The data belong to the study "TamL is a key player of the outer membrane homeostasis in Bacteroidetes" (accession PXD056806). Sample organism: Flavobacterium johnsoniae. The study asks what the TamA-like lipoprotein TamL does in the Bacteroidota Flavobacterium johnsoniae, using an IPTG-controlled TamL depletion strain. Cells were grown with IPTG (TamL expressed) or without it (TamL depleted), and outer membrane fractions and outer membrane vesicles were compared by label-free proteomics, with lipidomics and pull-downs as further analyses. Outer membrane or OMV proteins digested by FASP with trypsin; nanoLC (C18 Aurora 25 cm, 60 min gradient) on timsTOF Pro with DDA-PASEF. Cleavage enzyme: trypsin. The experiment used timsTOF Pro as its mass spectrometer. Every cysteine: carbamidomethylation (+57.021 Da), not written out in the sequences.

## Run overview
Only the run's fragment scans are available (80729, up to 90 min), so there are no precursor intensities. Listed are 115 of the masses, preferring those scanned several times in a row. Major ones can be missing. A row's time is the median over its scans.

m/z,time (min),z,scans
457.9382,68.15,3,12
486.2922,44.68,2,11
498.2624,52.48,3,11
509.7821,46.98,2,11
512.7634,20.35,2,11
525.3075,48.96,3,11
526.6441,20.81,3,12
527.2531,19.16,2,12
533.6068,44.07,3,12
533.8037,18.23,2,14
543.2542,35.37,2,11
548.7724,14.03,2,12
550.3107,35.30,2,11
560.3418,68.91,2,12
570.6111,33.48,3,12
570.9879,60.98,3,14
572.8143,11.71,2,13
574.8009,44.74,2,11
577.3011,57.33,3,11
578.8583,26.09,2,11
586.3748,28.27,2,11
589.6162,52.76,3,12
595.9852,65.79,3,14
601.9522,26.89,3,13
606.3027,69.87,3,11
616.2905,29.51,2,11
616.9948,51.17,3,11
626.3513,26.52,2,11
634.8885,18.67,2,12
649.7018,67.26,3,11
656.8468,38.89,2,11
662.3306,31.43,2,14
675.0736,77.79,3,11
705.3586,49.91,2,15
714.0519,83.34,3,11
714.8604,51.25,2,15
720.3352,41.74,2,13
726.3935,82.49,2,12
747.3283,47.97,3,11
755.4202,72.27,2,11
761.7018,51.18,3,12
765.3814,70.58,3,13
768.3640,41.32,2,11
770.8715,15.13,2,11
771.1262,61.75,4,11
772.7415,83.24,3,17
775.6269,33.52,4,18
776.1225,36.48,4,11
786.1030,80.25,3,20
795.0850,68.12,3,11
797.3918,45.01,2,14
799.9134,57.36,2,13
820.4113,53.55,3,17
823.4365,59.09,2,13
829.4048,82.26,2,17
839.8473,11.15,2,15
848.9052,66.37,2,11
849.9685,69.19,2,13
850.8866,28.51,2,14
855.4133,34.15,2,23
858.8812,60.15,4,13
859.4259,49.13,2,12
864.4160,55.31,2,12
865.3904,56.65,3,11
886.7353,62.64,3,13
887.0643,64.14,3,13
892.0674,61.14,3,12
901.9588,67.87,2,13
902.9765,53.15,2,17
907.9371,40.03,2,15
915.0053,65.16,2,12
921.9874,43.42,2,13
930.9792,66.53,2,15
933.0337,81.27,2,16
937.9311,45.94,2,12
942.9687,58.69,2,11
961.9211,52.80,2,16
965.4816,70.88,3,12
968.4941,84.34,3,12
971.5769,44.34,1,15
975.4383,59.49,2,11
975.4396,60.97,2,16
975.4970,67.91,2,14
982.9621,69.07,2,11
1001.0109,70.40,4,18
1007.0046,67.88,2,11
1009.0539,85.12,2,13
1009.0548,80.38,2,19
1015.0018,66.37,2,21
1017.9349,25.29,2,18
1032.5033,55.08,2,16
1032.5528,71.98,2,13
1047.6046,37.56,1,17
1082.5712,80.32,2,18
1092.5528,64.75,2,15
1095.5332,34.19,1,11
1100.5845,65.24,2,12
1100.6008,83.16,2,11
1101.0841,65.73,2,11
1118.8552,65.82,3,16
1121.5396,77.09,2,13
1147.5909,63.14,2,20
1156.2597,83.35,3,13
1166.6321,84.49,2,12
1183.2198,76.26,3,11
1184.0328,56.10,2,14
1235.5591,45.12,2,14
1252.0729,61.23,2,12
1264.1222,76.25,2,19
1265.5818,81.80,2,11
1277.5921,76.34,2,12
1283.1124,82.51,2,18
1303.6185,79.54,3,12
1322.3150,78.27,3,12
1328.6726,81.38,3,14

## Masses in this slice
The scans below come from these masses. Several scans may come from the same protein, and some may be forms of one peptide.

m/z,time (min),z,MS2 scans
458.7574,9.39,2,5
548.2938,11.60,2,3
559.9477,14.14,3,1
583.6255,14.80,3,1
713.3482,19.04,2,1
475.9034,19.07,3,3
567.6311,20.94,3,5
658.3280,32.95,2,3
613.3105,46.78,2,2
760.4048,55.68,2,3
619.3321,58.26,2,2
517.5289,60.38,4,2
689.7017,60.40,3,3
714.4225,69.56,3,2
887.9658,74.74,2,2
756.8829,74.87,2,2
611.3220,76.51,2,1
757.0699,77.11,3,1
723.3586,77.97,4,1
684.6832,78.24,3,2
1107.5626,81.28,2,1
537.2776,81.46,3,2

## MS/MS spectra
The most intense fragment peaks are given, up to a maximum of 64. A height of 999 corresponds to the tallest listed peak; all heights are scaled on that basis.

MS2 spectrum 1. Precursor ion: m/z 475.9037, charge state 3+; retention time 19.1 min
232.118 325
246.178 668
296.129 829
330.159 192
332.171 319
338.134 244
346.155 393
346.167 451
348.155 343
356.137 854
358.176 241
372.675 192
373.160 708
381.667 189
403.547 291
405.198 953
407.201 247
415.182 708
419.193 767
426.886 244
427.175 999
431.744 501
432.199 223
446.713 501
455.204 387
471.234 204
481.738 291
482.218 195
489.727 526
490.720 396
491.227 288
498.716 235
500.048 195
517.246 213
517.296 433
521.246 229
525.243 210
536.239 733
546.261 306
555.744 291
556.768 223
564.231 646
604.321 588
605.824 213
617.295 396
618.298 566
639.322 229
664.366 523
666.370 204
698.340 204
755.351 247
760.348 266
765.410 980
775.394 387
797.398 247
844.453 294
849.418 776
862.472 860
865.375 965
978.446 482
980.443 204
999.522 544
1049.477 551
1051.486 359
Peak labels:
246.178: y(2)
517.296: y(5)
664.366: y(6)
765.410: y(7)
862.472: y(8)
431.744: y(8)^2
999.522: y(9)
604.321: y(11)^2
356.137: b(3)
427.175: b(4)
564.231: b(5)
381.667: b(7)^2
455.204: b(8)^2
980.443: b(9)
490.720: b(9)^2
844.453: y(8)-H2O
639.322: y(12)-NH3^2
338.134: b(3)-H2O
536.239: a(5)
348.155: internal-FAE
407.201: internal-AHPT
419.193: internal-FAEA
617.295: internal-PTFAEA
Putative peptide: MSHAHPTFAEAVK
Assignment confidence: 99%
Protein: Dihydrolipoyl dehydrogenase (Fjoh_2133, A5FI10)

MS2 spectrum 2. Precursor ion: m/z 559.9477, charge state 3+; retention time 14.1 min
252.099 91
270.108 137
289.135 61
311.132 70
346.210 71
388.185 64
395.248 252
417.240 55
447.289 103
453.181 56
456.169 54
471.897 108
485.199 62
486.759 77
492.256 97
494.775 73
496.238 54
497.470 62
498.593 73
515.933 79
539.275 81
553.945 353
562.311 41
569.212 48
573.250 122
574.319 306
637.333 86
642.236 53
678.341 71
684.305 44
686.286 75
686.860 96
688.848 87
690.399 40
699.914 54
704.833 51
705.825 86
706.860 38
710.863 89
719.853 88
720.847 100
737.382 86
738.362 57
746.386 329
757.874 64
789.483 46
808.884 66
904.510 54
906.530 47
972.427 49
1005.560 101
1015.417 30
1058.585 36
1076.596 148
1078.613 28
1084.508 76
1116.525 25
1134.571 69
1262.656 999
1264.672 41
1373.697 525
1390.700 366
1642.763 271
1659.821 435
Peak labels:
447.289: y(4)
562.311: y(5)
789.483: y(7)
395.248: y(7)^2
904.510: y(8)
1005.560: y(9)
1076.596: y(10)
574.319: y(11)^2
1262.656: y(12)
1390.700: y(13)
746.386: y(14)^2
1116.525: b(11)
494.775: y(9)-NH3^2
1058.585: y(10)-H2O
1373.697: y(13)-NH3
686.860: y(13)-H2O^2
737.382: y(14)-H2O^2
270.108: b(3)-H2O
553.945: precursor-H2O^3
Putative peptide: DATQN(+0.98)AATDVKDATKK
Assignment confidence: 90%
Next best: DATQ(+0.98)NAATDVKDATKK (prob. 5%)
Protein: Late embryogenesis abundant protein (SAMN05444388_101126, A0A1M6RQP1)

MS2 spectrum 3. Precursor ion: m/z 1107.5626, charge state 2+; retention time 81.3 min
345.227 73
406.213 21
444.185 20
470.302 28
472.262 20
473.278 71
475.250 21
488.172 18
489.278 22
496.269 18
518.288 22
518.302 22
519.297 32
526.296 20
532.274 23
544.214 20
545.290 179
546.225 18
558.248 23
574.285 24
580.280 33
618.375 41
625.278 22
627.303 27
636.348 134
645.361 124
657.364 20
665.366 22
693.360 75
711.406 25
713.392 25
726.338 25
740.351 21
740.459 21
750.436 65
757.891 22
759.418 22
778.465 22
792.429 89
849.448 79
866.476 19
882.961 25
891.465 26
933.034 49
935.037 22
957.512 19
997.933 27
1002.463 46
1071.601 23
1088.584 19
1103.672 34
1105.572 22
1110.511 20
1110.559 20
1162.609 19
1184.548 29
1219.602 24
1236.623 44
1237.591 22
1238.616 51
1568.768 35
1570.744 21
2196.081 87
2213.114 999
Peak labels: no ion series assigned
Putative peptide: no confident match
Part of the spectrum fits: GFDLLVFGQGAGGNMIYQGLR, 2+, precursor 1107.05. Ions: y(3) 345.227, y(5) 636.348, b(6) 645.361, b(7) 792.429, b(8) 849.448, b(11) 1105.572, y(12) 1236.623, y(15) 1568.768

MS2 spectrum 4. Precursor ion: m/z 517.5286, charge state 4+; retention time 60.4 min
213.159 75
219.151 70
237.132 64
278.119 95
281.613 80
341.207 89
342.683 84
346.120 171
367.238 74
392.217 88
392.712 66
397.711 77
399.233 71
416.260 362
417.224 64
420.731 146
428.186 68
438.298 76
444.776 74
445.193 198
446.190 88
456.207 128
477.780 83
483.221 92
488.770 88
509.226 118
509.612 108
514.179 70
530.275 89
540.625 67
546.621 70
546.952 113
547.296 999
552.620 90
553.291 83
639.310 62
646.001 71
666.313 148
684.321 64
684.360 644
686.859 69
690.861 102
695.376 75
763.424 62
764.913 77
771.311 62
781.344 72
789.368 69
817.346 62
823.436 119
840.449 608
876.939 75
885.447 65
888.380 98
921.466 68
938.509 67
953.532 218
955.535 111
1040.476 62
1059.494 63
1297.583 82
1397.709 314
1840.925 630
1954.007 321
Peak labels:
416.260: y(4)
547.296: y(5)
684.360: y(6)
342.683: y(6)^2
392.217: y(7)^2
840.449: y(8)
420.731: y(8)^2
953.532: y(9)
1397.709: y(13)
885.447: y(16)^2
1840.925: y(17)
1954.007: y(18)
399.233: y(4)-NH3
530.275: y(5)-NH3
823.436: y(8)-NH3
690.861: y(13)-NH3^2
876.939: y(16)-NH3^2
213.159: internal-VL
445.193: internal-TDEV
Putative peptide: ILADEKTDEVLGVHMIGAR
Assignment confidence: 99%
Protein: Dihydrolipoyl dehydrogenase (Fjoh_2133, A5FI10)

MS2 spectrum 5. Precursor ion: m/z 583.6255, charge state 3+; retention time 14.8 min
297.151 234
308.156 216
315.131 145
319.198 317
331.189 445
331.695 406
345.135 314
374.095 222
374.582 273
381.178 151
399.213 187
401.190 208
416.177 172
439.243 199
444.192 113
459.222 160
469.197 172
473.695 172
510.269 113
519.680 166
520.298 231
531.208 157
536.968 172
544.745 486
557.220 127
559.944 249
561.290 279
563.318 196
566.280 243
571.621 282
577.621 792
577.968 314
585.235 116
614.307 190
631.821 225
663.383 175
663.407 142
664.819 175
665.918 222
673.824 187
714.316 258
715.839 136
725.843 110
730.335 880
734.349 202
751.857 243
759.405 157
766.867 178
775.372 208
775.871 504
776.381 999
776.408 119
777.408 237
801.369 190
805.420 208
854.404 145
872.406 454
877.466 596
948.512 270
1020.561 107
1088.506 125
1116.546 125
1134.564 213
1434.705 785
Peak labels:
319.198: y(3)
776.408: y(7)
877.466: y(8)
439.243: y(8)^2
948.512: y(9)
510.269: y(10)^2
1134.564: y(11)
631.821: y(12)^2
1434.705: y(14)
775.372: y(15)^2
559.944: y(16)^3
308.156: b(6)^2
730.335: b(7)
801.369: b(8)
401.190: b(8)^2
872.406: b(9)
1088.506: b(11)
544.745: b(11)^2
715.839: b(14)^2
1116.546: y(11)-H2O
673.824: y(13)-NH3^2
766.867: y(15)-NH3^2
297.151: b(3)-H2O
854.404: b(9)-H2O
577.621: precursor-H2O^3
315.131: internal-QN(+0.98)A
416.177: internal-DATQ
Putative peptide: AKDATQN(+0.98)AATDVKDATK
Assignment confidence: 95%
Protein: Late embryogenesis abundant protein (SAMN05444388_101126, A0A1M6RQP1)

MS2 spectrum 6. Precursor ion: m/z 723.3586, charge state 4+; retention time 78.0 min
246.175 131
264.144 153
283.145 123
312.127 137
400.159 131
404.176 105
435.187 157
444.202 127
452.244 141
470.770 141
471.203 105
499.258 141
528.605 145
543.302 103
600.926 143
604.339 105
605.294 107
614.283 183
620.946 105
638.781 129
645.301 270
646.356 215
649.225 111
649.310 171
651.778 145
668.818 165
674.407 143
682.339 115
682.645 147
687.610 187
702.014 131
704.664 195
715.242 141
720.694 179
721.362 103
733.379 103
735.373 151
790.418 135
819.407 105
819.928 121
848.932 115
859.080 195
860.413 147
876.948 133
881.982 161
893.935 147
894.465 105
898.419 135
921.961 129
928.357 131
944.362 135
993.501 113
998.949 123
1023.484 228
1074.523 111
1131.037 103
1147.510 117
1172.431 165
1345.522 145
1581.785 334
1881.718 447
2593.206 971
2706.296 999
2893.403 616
Peak labels:
604.339: y(6)
733.379: y(7)
452.244: y(9)^2
1581.785: y(15)
2593.206: y(24)
2706.296: y(25)
682.339: b(19)^3
605.294: y(12)-NH3^2
471.203: internal-HFAD
Putative peptide: ALLSSSHHYAEIAHFADHGIEVSGDVK
Assignment confidence: 90%
Protein: Dihydrolipoyl dehydrogenase (Fjoh_2133, A5FI10)

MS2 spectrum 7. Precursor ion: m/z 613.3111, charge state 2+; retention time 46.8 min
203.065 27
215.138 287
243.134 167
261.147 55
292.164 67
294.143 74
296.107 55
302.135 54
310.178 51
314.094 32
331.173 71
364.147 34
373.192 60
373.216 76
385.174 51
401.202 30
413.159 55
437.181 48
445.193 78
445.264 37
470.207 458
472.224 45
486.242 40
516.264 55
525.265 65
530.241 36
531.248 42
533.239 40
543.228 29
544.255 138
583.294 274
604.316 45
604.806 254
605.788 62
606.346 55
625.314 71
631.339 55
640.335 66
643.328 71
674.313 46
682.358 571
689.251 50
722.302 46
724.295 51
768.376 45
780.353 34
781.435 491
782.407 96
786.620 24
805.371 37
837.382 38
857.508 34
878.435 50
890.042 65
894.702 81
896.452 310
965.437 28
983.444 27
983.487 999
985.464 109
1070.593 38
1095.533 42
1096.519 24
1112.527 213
Peak labels:
310.178: y(2)
470.207: y(3)
583.294: y(4)
682.358: y(5)
781.435: y(6)
896.452: y(7)
983.487: y(8)
1112.527: y(9)
243.134: b(2)
445.193: b(4)
544.255: b(5)
643.328: b(6)
292.164: y(2)-H2O
878.435: y(7)-H2O
625.314: b(6)-H2O
215.138: a(2)
516.264: a(5)
203.065: internal-SD
302.135: internal-SDV
373.192: internal-VIC
401.202: internal-SDVV
Putative peptide: LESDVVICYK
Assignment confidence: 99%
Protein: ribose-phosphate diphosphokinase (SAMN05444388_101815, A0A1M6Q1E4)

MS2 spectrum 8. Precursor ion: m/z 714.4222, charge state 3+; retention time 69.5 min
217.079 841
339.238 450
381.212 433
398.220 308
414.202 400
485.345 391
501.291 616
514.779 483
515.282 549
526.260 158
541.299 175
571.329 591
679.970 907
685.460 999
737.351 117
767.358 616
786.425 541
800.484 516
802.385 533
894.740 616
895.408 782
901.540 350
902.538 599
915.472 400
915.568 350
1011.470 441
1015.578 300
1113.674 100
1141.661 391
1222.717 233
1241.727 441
Peak labels:
485.345: y(4)
685.460: y(6)
800.484: y(7)
901.540: y(8)
1113.674: y(10)
786.425: b(7)
915.472: b(8)
514.779: b(9)^2
1141.661: b(10)
571.329: b(10)^2
1222.717: b(11)-H2O
339.238: internal-PLK
515.282: b(9)^2 isotope
Putative peptide: IENSKLTELIVTDSIPLKK
Assignment confidence: 90%
Protein: ribose-phosphate diphosphokinase (SAMN05444388_101815, A0A1M6Q1E4)

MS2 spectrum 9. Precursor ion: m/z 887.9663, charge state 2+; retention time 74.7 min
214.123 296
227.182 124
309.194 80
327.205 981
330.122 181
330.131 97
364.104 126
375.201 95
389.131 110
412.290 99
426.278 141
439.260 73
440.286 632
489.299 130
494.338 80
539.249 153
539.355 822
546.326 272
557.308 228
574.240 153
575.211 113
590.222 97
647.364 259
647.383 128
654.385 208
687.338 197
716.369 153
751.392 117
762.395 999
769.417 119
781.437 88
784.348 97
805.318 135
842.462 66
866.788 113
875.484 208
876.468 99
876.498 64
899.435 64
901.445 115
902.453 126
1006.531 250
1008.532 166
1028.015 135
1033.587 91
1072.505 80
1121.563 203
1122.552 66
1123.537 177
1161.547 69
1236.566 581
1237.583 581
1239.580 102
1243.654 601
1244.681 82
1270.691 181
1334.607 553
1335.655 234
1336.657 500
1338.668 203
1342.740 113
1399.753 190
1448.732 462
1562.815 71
Peak labels:
489.299: y(5)
546.326: y(6)
647.364: y(7)
762.395: y(8)
875.484: y(9)
1006.531: y(10)
1121.563: y(11)
1236.566: y(12)
1335.655: y(13)
1448.732: y(14)
327.205: b(3)
440.286: b(4)
539.355: b(5)
654.385: b(6)
769.417: b(7)
716.369: y(14)-NH3^2
309.194: b(3)-H2O
751.392: b(7)-H2O
412.290: a(4)
330.131: internal-VDD
Putative peptide: NVILVDDMIDTGGTLAK
Assignment confidence: 99%
Protein: ribose-phosphate diphosphokinase (SAMN05444388_101815, A0A1M6Q1E4)

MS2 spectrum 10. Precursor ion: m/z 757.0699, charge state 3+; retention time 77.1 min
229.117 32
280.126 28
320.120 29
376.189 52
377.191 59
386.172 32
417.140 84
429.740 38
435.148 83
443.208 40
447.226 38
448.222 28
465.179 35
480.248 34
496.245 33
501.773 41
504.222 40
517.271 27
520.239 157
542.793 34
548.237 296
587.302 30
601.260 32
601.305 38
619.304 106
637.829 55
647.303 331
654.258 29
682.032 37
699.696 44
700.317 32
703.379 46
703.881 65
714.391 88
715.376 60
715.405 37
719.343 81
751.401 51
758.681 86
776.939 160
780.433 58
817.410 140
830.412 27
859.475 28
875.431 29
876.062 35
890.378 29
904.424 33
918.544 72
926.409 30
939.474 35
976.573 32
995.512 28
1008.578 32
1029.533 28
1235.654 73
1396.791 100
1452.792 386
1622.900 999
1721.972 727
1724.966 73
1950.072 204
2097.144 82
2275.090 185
Peak labels:
714.391: y(6)
1029.533: y(9)
1452.792: y(13)
1622.900: y(15)
1721.972: y(16)
1950.072: y(18)
2097.144: y(19)
320.120: b(3)
435.148: b(4)
548.237: b(5)
647.303: b(6)
817.410: b(8)
417.140: b(4)-H2O
875.431: b(17)-NH3^2
520.239: a(5)
619.304: a(6)
751.401: precursor-NH3^3
229.117: internal-DL
376.189: internal-FDL
Putative peptide: GDFDLVAVGRPLLSDPNWVAK
Assignment confidence: 90%
Protein: 2,4-dienoyl-CoA reductase (SAMN05444388_104200, A0A1M5MJV0)

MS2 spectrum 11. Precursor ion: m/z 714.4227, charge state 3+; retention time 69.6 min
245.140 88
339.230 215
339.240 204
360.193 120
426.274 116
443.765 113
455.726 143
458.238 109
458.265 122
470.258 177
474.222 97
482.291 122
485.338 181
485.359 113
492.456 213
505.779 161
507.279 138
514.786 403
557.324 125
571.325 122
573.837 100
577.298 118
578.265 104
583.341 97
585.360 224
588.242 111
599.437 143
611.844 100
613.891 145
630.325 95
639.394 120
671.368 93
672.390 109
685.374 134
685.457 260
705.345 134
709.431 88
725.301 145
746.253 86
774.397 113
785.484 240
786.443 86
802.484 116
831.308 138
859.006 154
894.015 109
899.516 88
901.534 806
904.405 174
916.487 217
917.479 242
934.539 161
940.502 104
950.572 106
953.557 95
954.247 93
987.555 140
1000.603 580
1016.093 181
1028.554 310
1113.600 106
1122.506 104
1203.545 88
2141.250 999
The same precursor as scan 8 and at about the same time. Shared peaks include that scan's b(7), b(9)^2, b(10)^2, y(4), y(6) and y(8).
Peak labels:
485.338: y(4)
685.457: y(6)
901.534: y(8)
1000.603: y(9)
613.891: y(11)^2
785.484: y(14)^2
786.443: b(7)
458.238: b(8)^2
1028.554: b(9)
514.786: b(9)^2
571.325: b(10)^2
505.779: b(9)-H2O^2
611.844: b(11)-H2O^2
2141.250: precursor
339.240: internal-PLK
Putative peptide: IENSKLTELIVTDSIPLKK
Assignment confidence: 90%
Protein: ribose-phosphate diphosphokinase (SAMN05444388_101815, A0A1M6Q1E4)

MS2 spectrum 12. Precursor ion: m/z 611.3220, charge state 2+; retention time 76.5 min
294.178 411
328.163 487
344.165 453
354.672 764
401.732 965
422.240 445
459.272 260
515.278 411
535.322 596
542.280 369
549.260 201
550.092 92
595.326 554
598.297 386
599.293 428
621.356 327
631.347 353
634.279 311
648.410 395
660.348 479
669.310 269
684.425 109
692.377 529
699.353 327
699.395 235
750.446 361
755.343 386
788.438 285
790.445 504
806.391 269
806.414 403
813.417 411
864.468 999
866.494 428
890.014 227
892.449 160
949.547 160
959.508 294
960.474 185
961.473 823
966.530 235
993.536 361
Peak labels:
422.240: y(4)
535.322: y(5)
648.410: y(6)
864.468: y(8)
993.536: y(9)
669.310: b(6)-H2O
Putative peptide: DIEDTILAFGK
Assignment confidence: 99%
Protein: 2,4-dienoyl-CoA reductase (SAMN05444388_104200, A0A1M5MJV0)

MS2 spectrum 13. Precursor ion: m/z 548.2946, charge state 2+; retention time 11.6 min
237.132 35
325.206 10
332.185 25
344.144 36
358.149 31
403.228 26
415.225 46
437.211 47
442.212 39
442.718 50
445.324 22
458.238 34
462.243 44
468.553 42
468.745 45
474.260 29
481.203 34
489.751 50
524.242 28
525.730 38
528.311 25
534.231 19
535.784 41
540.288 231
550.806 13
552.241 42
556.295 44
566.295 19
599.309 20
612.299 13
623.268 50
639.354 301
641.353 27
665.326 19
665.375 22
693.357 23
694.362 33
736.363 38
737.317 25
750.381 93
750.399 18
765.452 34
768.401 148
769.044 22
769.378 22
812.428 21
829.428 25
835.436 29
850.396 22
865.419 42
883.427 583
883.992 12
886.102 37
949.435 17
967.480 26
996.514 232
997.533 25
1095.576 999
Peak labels:
403.228: y(5)
540.288: y(6)
639.354: y(7)
768.401: y(8)
883.427: y(9)
442.212: y(9)^2
996.514: y(10)
556.295: b(5)
693.357: b(6)
835.436: b(8)
750.381: y(8)-H2O
865.419: y(9)-H2O
489.751: y(10)-H2O^2
1095.576: precursor
344.144: internal-DEV
437.211: internal-EVHA
481.203: internal-DEVH
Putative peptide: VIDEVHAAGGK
Assignment confidence: 99%
Protein: 2,4-dienoyl-CoA reductase (SAMN05444388_104200, A0A1M5MJV0)

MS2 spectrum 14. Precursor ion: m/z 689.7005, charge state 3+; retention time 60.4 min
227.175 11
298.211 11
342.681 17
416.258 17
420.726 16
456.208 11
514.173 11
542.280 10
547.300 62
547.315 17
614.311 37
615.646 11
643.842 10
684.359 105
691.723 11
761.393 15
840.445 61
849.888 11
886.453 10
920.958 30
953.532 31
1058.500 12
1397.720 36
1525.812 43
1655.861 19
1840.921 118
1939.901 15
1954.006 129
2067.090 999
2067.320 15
Same neutral mass as scan 4, in a different charge state and at about the same time. Recurring here: that scan's y(6), y(6)^2, y(8), y(8)^2, y(9), y(13), y(17) and y(18).
Peak labels:
416.258: y(4)
547.300: y(5)
684.359: y(6)
342.681: y(6)^2
840.445: y(8)
420.726: y(8)^2
953.532: y(9)
1397.720: y(13)
1525.812: y(14)
1840.921: y(17)
920.958: y(17)^2
614.311: y(17)^3
1954.006: y(18)
227.175: b(2)
298.211: b(3)
542.280: b(5)
886.453: b(8)
2067.090: precursor
Putative peptide: ILADEKTDEVLGVHMIGAR
Assignment confidence: 99%
Protein: Dihydrolipoyl dehydrogenase (Fjoh_2133, A5FI10)

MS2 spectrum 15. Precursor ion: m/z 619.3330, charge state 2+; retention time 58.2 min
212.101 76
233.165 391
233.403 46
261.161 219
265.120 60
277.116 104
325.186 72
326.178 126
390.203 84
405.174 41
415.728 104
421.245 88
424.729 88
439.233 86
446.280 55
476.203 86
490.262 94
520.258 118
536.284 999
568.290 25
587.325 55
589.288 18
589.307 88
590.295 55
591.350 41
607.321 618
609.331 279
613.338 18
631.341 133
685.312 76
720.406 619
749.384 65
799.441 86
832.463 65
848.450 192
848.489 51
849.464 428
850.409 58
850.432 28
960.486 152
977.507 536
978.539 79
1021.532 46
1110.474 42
Peak labels:
439.233: y(3)
536.284: y(4)
607.321: y(5)
720.406: y(6)
977.507: y(8)
261.161: b(2)
390.203: b(3)
631.341: b(5)
799.441: b(7)
589.307: y(5)-H2O
590.295: y(5)-NH3
415.728: y(7)-H2O^2
960.486: y(8)-NH3
613.338: b(5)-H2O
233.165: a(2)
265.120: internal-TY
Putative peptide: LFEQLAPTYR
Assignment confidence: 99%
Protein: Beta-barrel assembly machine subunit BamD (SAMN05444388_104107, A0A1M5MAH7)

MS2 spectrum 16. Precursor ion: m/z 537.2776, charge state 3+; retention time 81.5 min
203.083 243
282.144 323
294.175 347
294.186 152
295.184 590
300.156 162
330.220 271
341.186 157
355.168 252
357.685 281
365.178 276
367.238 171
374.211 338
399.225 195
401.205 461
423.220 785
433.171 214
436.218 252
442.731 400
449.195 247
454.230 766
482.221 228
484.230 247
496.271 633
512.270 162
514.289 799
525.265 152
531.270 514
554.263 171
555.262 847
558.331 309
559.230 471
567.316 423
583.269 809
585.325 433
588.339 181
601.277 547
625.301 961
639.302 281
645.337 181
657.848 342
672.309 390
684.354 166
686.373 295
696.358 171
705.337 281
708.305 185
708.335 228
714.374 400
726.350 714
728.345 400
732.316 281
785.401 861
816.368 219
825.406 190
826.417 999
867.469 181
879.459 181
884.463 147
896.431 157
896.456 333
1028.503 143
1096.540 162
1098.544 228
Peak labels:
294.186: y(2)
423.220: y(3)
554.263: y(4)
625.301: y(5)
726.350: y(6)
825.406: y(7)
896.456: y(8)
1096.540: y(10)
401.205: b(4)
514.289: b(5)
585.325: b(6)
714.374: b(7)
785.401: b(8)
884.463: b(9)
708.335: y(6)-H2O
355.168: y(6)-NH3^2
496.271: b(5)-H2O
567.316: b(6)-H2O
696.358: b(7)-H2O
686.373: a(7)
531.270: precursor-H2O^3
300.156: internal-ADL
Putative peptide: TADLIAEAVTAMEFK
Assignment confidence: 99%
Protein: Dihydrolipoyl dehydrogenase (Fjoh_2133, A5FI10)

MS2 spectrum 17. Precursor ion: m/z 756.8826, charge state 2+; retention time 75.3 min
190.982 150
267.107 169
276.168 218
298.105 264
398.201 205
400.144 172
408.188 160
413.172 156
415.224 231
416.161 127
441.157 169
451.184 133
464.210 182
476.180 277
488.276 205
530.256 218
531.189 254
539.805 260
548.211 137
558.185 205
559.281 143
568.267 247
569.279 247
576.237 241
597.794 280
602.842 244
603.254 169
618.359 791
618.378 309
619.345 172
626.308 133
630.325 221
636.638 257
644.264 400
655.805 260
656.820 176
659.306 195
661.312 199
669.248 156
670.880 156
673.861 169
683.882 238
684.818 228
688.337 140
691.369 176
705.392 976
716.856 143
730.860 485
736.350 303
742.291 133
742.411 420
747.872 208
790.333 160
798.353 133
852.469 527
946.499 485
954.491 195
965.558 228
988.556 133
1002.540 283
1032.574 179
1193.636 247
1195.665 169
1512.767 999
Peak labels:
618.359: y(5)
705.392: y(6)
852.469: y(7)
965.558: y(8)
1193.636: y(10)
691.369: y(12)^2
548.211: b(5)
416.161: b(4)-H2O
531.189: b(5)-NH3
644.264: b(6)-NH3
747.872: precursor-H2O^2
1512.767: precursor
Putative peptide: MSTNNLFSPFNLK
Assignment confidence: 99%
Protein: 2,4-dienoyl-CoA reductase (SAMN05444388_104200, A0A1M5MJV0)

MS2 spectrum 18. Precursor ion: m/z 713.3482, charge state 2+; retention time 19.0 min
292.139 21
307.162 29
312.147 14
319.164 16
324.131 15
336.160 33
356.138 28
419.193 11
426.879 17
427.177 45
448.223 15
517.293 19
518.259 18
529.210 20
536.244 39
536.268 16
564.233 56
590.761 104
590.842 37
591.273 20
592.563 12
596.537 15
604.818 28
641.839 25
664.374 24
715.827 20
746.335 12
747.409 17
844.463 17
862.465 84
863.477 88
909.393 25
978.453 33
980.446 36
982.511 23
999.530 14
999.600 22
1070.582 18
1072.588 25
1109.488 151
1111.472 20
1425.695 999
The same neutral mass as scan 1, at another charge and at about the same time. The peaks in common include that scan's b(3), b(4), b(5), b(9), y(5), y(6), y(8) and y(9).
Peak labels:
517.293: y(5)
664.374: y(6)
862.465: y(8)
999.530: y(9)
1070.582: y(10)
356.138: b(3)
427.177: b(4)
564.233: b(5)
909.393: b(8)
980.446: b(9)
1109.488: b(10)
590.761: b(11)^2
747.409: y(7)-H2O
844.463: y(8)-H2O
982.511: y(9)-NH3
1425.695: precursor
419.193: internal-FAEA
Putative peptide: MSHAHPTFAEAVK
Assignment confidence: 99%
Protein: Dihydrolipoyl dehydrogenase (Fjoh_2133, A5FI10)

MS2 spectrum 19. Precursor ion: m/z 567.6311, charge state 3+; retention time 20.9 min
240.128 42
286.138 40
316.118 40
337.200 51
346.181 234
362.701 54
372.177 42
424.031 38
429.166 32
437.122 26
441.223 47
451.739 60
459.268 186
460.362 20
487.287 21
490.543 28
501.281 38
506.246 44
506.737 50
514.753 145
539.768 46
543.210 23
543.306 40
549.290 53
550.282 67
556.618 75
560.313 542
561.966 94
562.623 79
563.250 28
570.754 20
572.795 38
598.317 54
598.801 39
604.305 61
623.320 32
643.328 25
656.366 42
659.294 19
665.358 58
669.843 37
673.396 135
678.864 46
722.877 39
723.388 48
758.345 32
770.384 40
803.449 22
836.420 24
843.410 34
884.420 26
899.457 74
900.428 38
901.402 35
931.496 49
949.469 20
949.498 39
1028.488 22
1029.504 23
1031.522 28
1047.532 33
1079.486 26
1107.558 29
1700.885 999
Peak labels:
346.181: y(3)
459.268: y(4)
560.313: y(5)
673.396: y(6)
337.200: y(6)^2
931.496: y(8)
487.287: b(4)
899.457: b(8)
1028.488: b(9)
514.753: b(9)^2
656.366: y(6)-NH3
1029.504: y(9)-NH3
550.282: y(10)-H2O^2
598.801: y(11)-H2O^2
441.223: b(8)-H2O^2
669.843: b(12)-NH3^2
561.966: precursor-NH3^3
1700.885: precursor
372.177: internal-EEL
Putative peptide: KETKPADEELTLGNR
Assignment confidence: 99%
Protein: Late embryogenesis abundant protein (SAMN05444388_101126, A0A1M6RQP1)

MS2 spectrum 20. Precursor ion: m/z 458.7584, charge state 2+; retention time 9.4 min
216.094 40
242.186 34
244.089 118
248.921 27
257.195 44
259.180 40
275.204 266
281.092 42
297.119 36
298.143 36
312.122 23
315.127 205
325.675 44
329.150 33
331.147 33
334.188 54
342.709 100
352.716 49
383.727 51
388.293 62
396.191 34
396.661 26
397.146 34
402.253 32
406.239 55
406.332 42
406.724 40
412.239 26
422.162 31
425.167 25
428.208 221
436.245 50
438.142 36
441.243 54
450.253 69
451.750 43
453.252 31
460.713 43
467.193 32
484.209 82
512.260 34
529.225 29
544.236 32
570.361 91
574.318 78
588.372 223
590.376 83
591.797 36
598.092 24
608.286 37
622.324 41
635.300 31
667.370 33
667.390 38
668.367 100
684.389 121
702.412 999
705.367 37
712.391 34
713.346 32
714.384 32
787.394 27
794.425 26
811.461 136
Peak labels:
275.204: y(2)
388.293: y(3)
588.372: y(5)
702.412: y(6)
329.150: b(3)
529.225: b(5)
257.195: y(2)-H2O
570.361: y(5)-H2O
342.709: y(6)-H2O^2
312.122: b(3)-NH3
450.253: precursor-NH3^2
242.186: internal-LK
Putative peptide: DVNEALKK
Assignment confidence: 90%
Protein: Late embryogenesis abundant protein (SAMN05444388_101126, A0A1M6RQP1)

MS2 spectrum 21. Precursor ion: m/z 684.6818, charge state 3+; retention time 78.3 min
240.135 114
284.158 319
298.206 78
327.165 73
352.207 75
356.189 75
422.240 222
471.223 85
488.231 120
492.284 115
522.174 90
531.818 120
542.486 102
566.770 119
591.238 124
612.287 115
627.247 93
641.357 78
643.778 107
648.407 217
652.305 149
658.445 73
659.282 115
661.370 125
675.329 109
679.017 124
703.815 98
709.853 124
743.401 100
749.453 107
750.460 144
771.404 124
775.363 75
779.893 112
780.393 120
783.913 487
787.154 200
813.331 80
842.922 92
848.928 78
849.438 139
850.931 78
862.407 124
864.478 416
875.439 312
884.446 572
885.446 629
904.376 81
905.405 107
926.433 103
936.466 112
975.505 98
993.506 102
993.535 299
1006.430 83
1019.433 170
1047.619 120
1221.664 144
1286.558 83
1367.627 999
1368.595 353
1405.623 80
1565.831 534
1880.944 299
Against scan 12, the neutral mass is about 830.39 Da heavier. Recurring here: that scan's y(4), y(6), y(8) and y(9).
Peak labels:
422.240: y(4)
648.407: y(6)
749.453: y(7)
864.478: y(8)
993.535: y(9)
1565.831: y(14)
848.928: y(15)^2
884.446: y(16)^2
1880.944: y(17)
356.189: b(4)
652.305: b(12)^2
975.505: y(9)-H2O
875.439: y(16)-H2O^2
1286.558: b(12)-NH3
643.778: b(12)-NH3^2
842.922: b(16)-NH3^2
679.017: precursor-NH3^3
Putative peptide: NGIAMSEKDIEDTILAFGK
Assignment confidence: 99%
Protein: 2,4-dienoyl-CoA reductase (SAMN05444388_104200, A0A1M5MJV0)

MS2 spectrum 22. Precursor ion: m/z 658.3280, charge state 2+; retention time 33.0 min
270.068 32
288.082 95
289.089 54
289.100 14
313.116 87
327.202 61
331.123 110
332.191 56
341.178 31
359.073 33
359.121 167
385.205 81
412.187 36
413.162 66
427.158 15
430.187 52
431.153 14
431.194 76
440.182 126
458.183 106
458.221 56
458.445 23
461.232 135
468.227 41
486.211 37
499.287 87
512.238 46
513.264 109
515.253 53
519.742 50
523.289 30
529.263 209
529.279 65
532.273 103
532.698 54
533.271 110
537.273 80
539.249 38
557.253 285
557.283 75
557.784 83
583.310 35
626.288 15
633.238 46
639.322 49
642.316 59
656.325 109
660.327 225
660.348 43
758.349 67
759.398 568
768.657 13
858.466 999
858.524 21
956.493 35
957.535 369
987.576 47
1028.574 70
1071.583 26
Peak labels:
332.191: y(3)
461.232: y(4)
532.273: y(5)
660.327: y(6)
759.398: y(7)
858.466: y(8)
957.535: y(9)
1028.574: y(10)
288.082: b(3)
359.121: b(4)
458.183: b(5)
557.253: b(6)
656.325: b(7)
515.253: y(5)-NH3
642.316: y(6)-H2O
270.068: b(3)-H2O
440.182: b(5)-H2O
539.249: b(6)-H2O
331.123: a(4)
529.263: a(6)
327.202: internal-VVQ
385.205: internal-DAVV
Putative peptide: N(+0.98)GDAVVVQAENAK
Assignment confidence: 98%
Protein: Dihydrolipoyl dehydrogenase (Fjoh_2133, A5FI10)

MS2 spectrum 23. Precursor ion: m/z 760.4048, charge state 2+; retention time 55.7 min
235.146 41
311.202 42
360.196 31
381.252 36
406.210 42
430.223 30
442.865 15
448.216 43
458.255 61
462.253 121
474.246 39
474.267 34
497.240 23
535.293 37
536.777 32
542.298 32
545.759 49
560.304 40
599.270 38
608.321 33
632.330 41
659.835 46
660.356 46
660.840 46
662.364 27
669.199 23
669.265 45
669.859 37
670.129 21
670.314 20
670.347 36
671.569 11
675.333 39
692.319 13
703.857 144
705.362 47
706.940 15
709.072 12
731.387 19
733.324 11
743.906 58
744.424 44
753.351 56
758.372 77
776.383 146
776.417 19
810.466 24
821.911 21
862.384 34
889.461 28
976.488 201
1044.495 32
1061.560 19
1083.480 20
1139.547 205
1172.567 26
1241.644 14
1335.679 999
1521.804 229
Peak labels:
462.253: y(4)
776.383: y(7)
889.461: y(8)
976.488: y(9)
1139.547: y(10)
1335.679: y(12)
703.857: y(13)^2
381.252: b(4)
744.424: b(7)
758.372: y(7)-H2O
659.835: y(12)-NH3^2
560.304: internal-PVYSL
675.333: internal-PVYSLD
Putative peptide: LAPVYSLDQADTVK
Assignment confidence: 99%
Protein: Beta-barrel assembly machine subunit BamD (SAMN05444388_104107, A0A1M5MAH7)

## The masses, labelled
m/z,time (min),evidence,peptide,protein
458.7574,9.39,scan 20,DVNEALKK,Late embryogenesis abundant protein (A0A1M6RQP1)
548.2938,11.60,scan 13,VIDEVHAAGGK,"2,4-dienoyl-CoA reductase (A0A1M5MJV0)"
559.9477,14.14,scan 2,DATQN(+0.98)AATDVKDATKK (site uncertain),Late embryogenesis abundant protein (A0A1M6RQP1)
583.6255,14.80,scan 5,AKDATQN(+0.98)AATDVKDATK,Late embryogenesis abundant protein (A0A1M6RQP1)
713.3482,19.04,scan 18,MSHAHPTFAEAVK,Dihydrolipoyl dehydrogenase (A5FI10)
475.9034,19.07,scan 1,MSHAHPTFAEAVK,Dihydrolipoyl dehydrogenase (A5FI10)
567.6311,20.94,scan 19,KETKPADEELTLGNR,Late embryogenesis abundant protein (A0A1M6RQP1)
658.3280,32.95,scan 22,N(+0.98)GDAVVVQAENAK,Dihydrolipoyl dehydrogenase (A5FI10)
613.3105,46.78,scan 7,LESDVVICYK,ribose-phosphate diphosphokinase (A0A1M6Q1E4)
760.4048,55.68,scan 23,LAPVYSLDQADTVK,Beta-barrel assembly machine subunit BamD (A0A1M5MAH7)
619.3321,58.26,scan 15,LFEQLAPTYR,Beta-barrel assembly machine subunit BamD (A0A1M5MAH7)
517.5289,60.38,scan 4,ILADEKTDEVLGVHMIGAR,Dihydrolipoyl dehydrogenase (A5FI10)
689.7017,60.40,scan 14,ILADEKTDEVLGVHMIGAR,Dihydrolipoyl dehydrogenase (A5FI10)
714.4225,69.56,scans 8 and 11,IENSKLTELIVTDSIPLKK,ribose-phosphate diphosphokinase (A0A1M6Q1E4)
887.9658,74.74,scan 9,NVILVDDMIDTGGTLAK,ribose-phosphate diphosphokinase (A0A1M6Q1E4)
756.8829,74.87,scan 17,MSTNNLFSPFNLK,"2,4-dienoyl-CoA reductase (A0A1M5MJV0)"
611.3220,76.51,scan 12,DIEDTILAFGK,"2,4-dienoyl-CoA reductase (A0A1M5MJV0)"
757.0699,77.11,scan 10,GDFDLVAVGRPLLSDPNWVAK,"2,4-dienoyl-CoA reductase (A0A1M5MJV0)"
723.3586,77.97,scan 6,ALLSSSHHYAEIAHFADHGIEVSGDVK,Dihydrolipoyl dehydrogenase (A5FI10)
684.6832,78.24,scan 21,NGIAMSEKDIEDTILAFGK,"2,4-dienoyl-CoA reductase (A0A1M5MJV0)"
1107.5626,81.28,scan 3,not assigned,-
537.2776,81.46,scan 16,TADLIAEAVTAMEFK,Dihydrolipoyl dehydrogenase (A5FI10)

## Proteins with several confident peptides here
- Scans 1, 4, 6, 14, 16, 18 and 22: 5 peptides of Dihydrolipoyl dehydrogenase (Fjoh_2133, A5FI10). These scans cover residues 52-78, 244-256, 399-432 and 441-453 of its 467 residues.
- Scans 2, 5, 19 and 20: 4 peptides of Late embryogenesis abundant protein (SAMN05444388_101126, A0A1M6RQP1). These scans cover residues 24-38, 64-81 and 125-132 of its 132 residues.
- Scans 7, 8, 9 and 11: 3 peptides of ribose-phosphate diphosphokinase (SAMN05444388_101815, A0A1M6Q1E4). These scans cover residues 186-195, 216-232 and 262-280 of its 313 residues.
- Scans 10, 12, 13, 17 and 21: 5 peptides of 2,4-dienoyl-CoA reductase (SAMN05444388_104200, A0A1M5MJV0). These scans cover residues 1-13, 88-98, 135-153 and 325-345 of its 368 residues.
- Scans 15 and 23: 2 peptides of Beta-barrel assembly machine subunit BamD (SAMN05444388_104107, A0A1M5MAH7). These scans cover residues 51-60 and 116-129 of its 264 residues.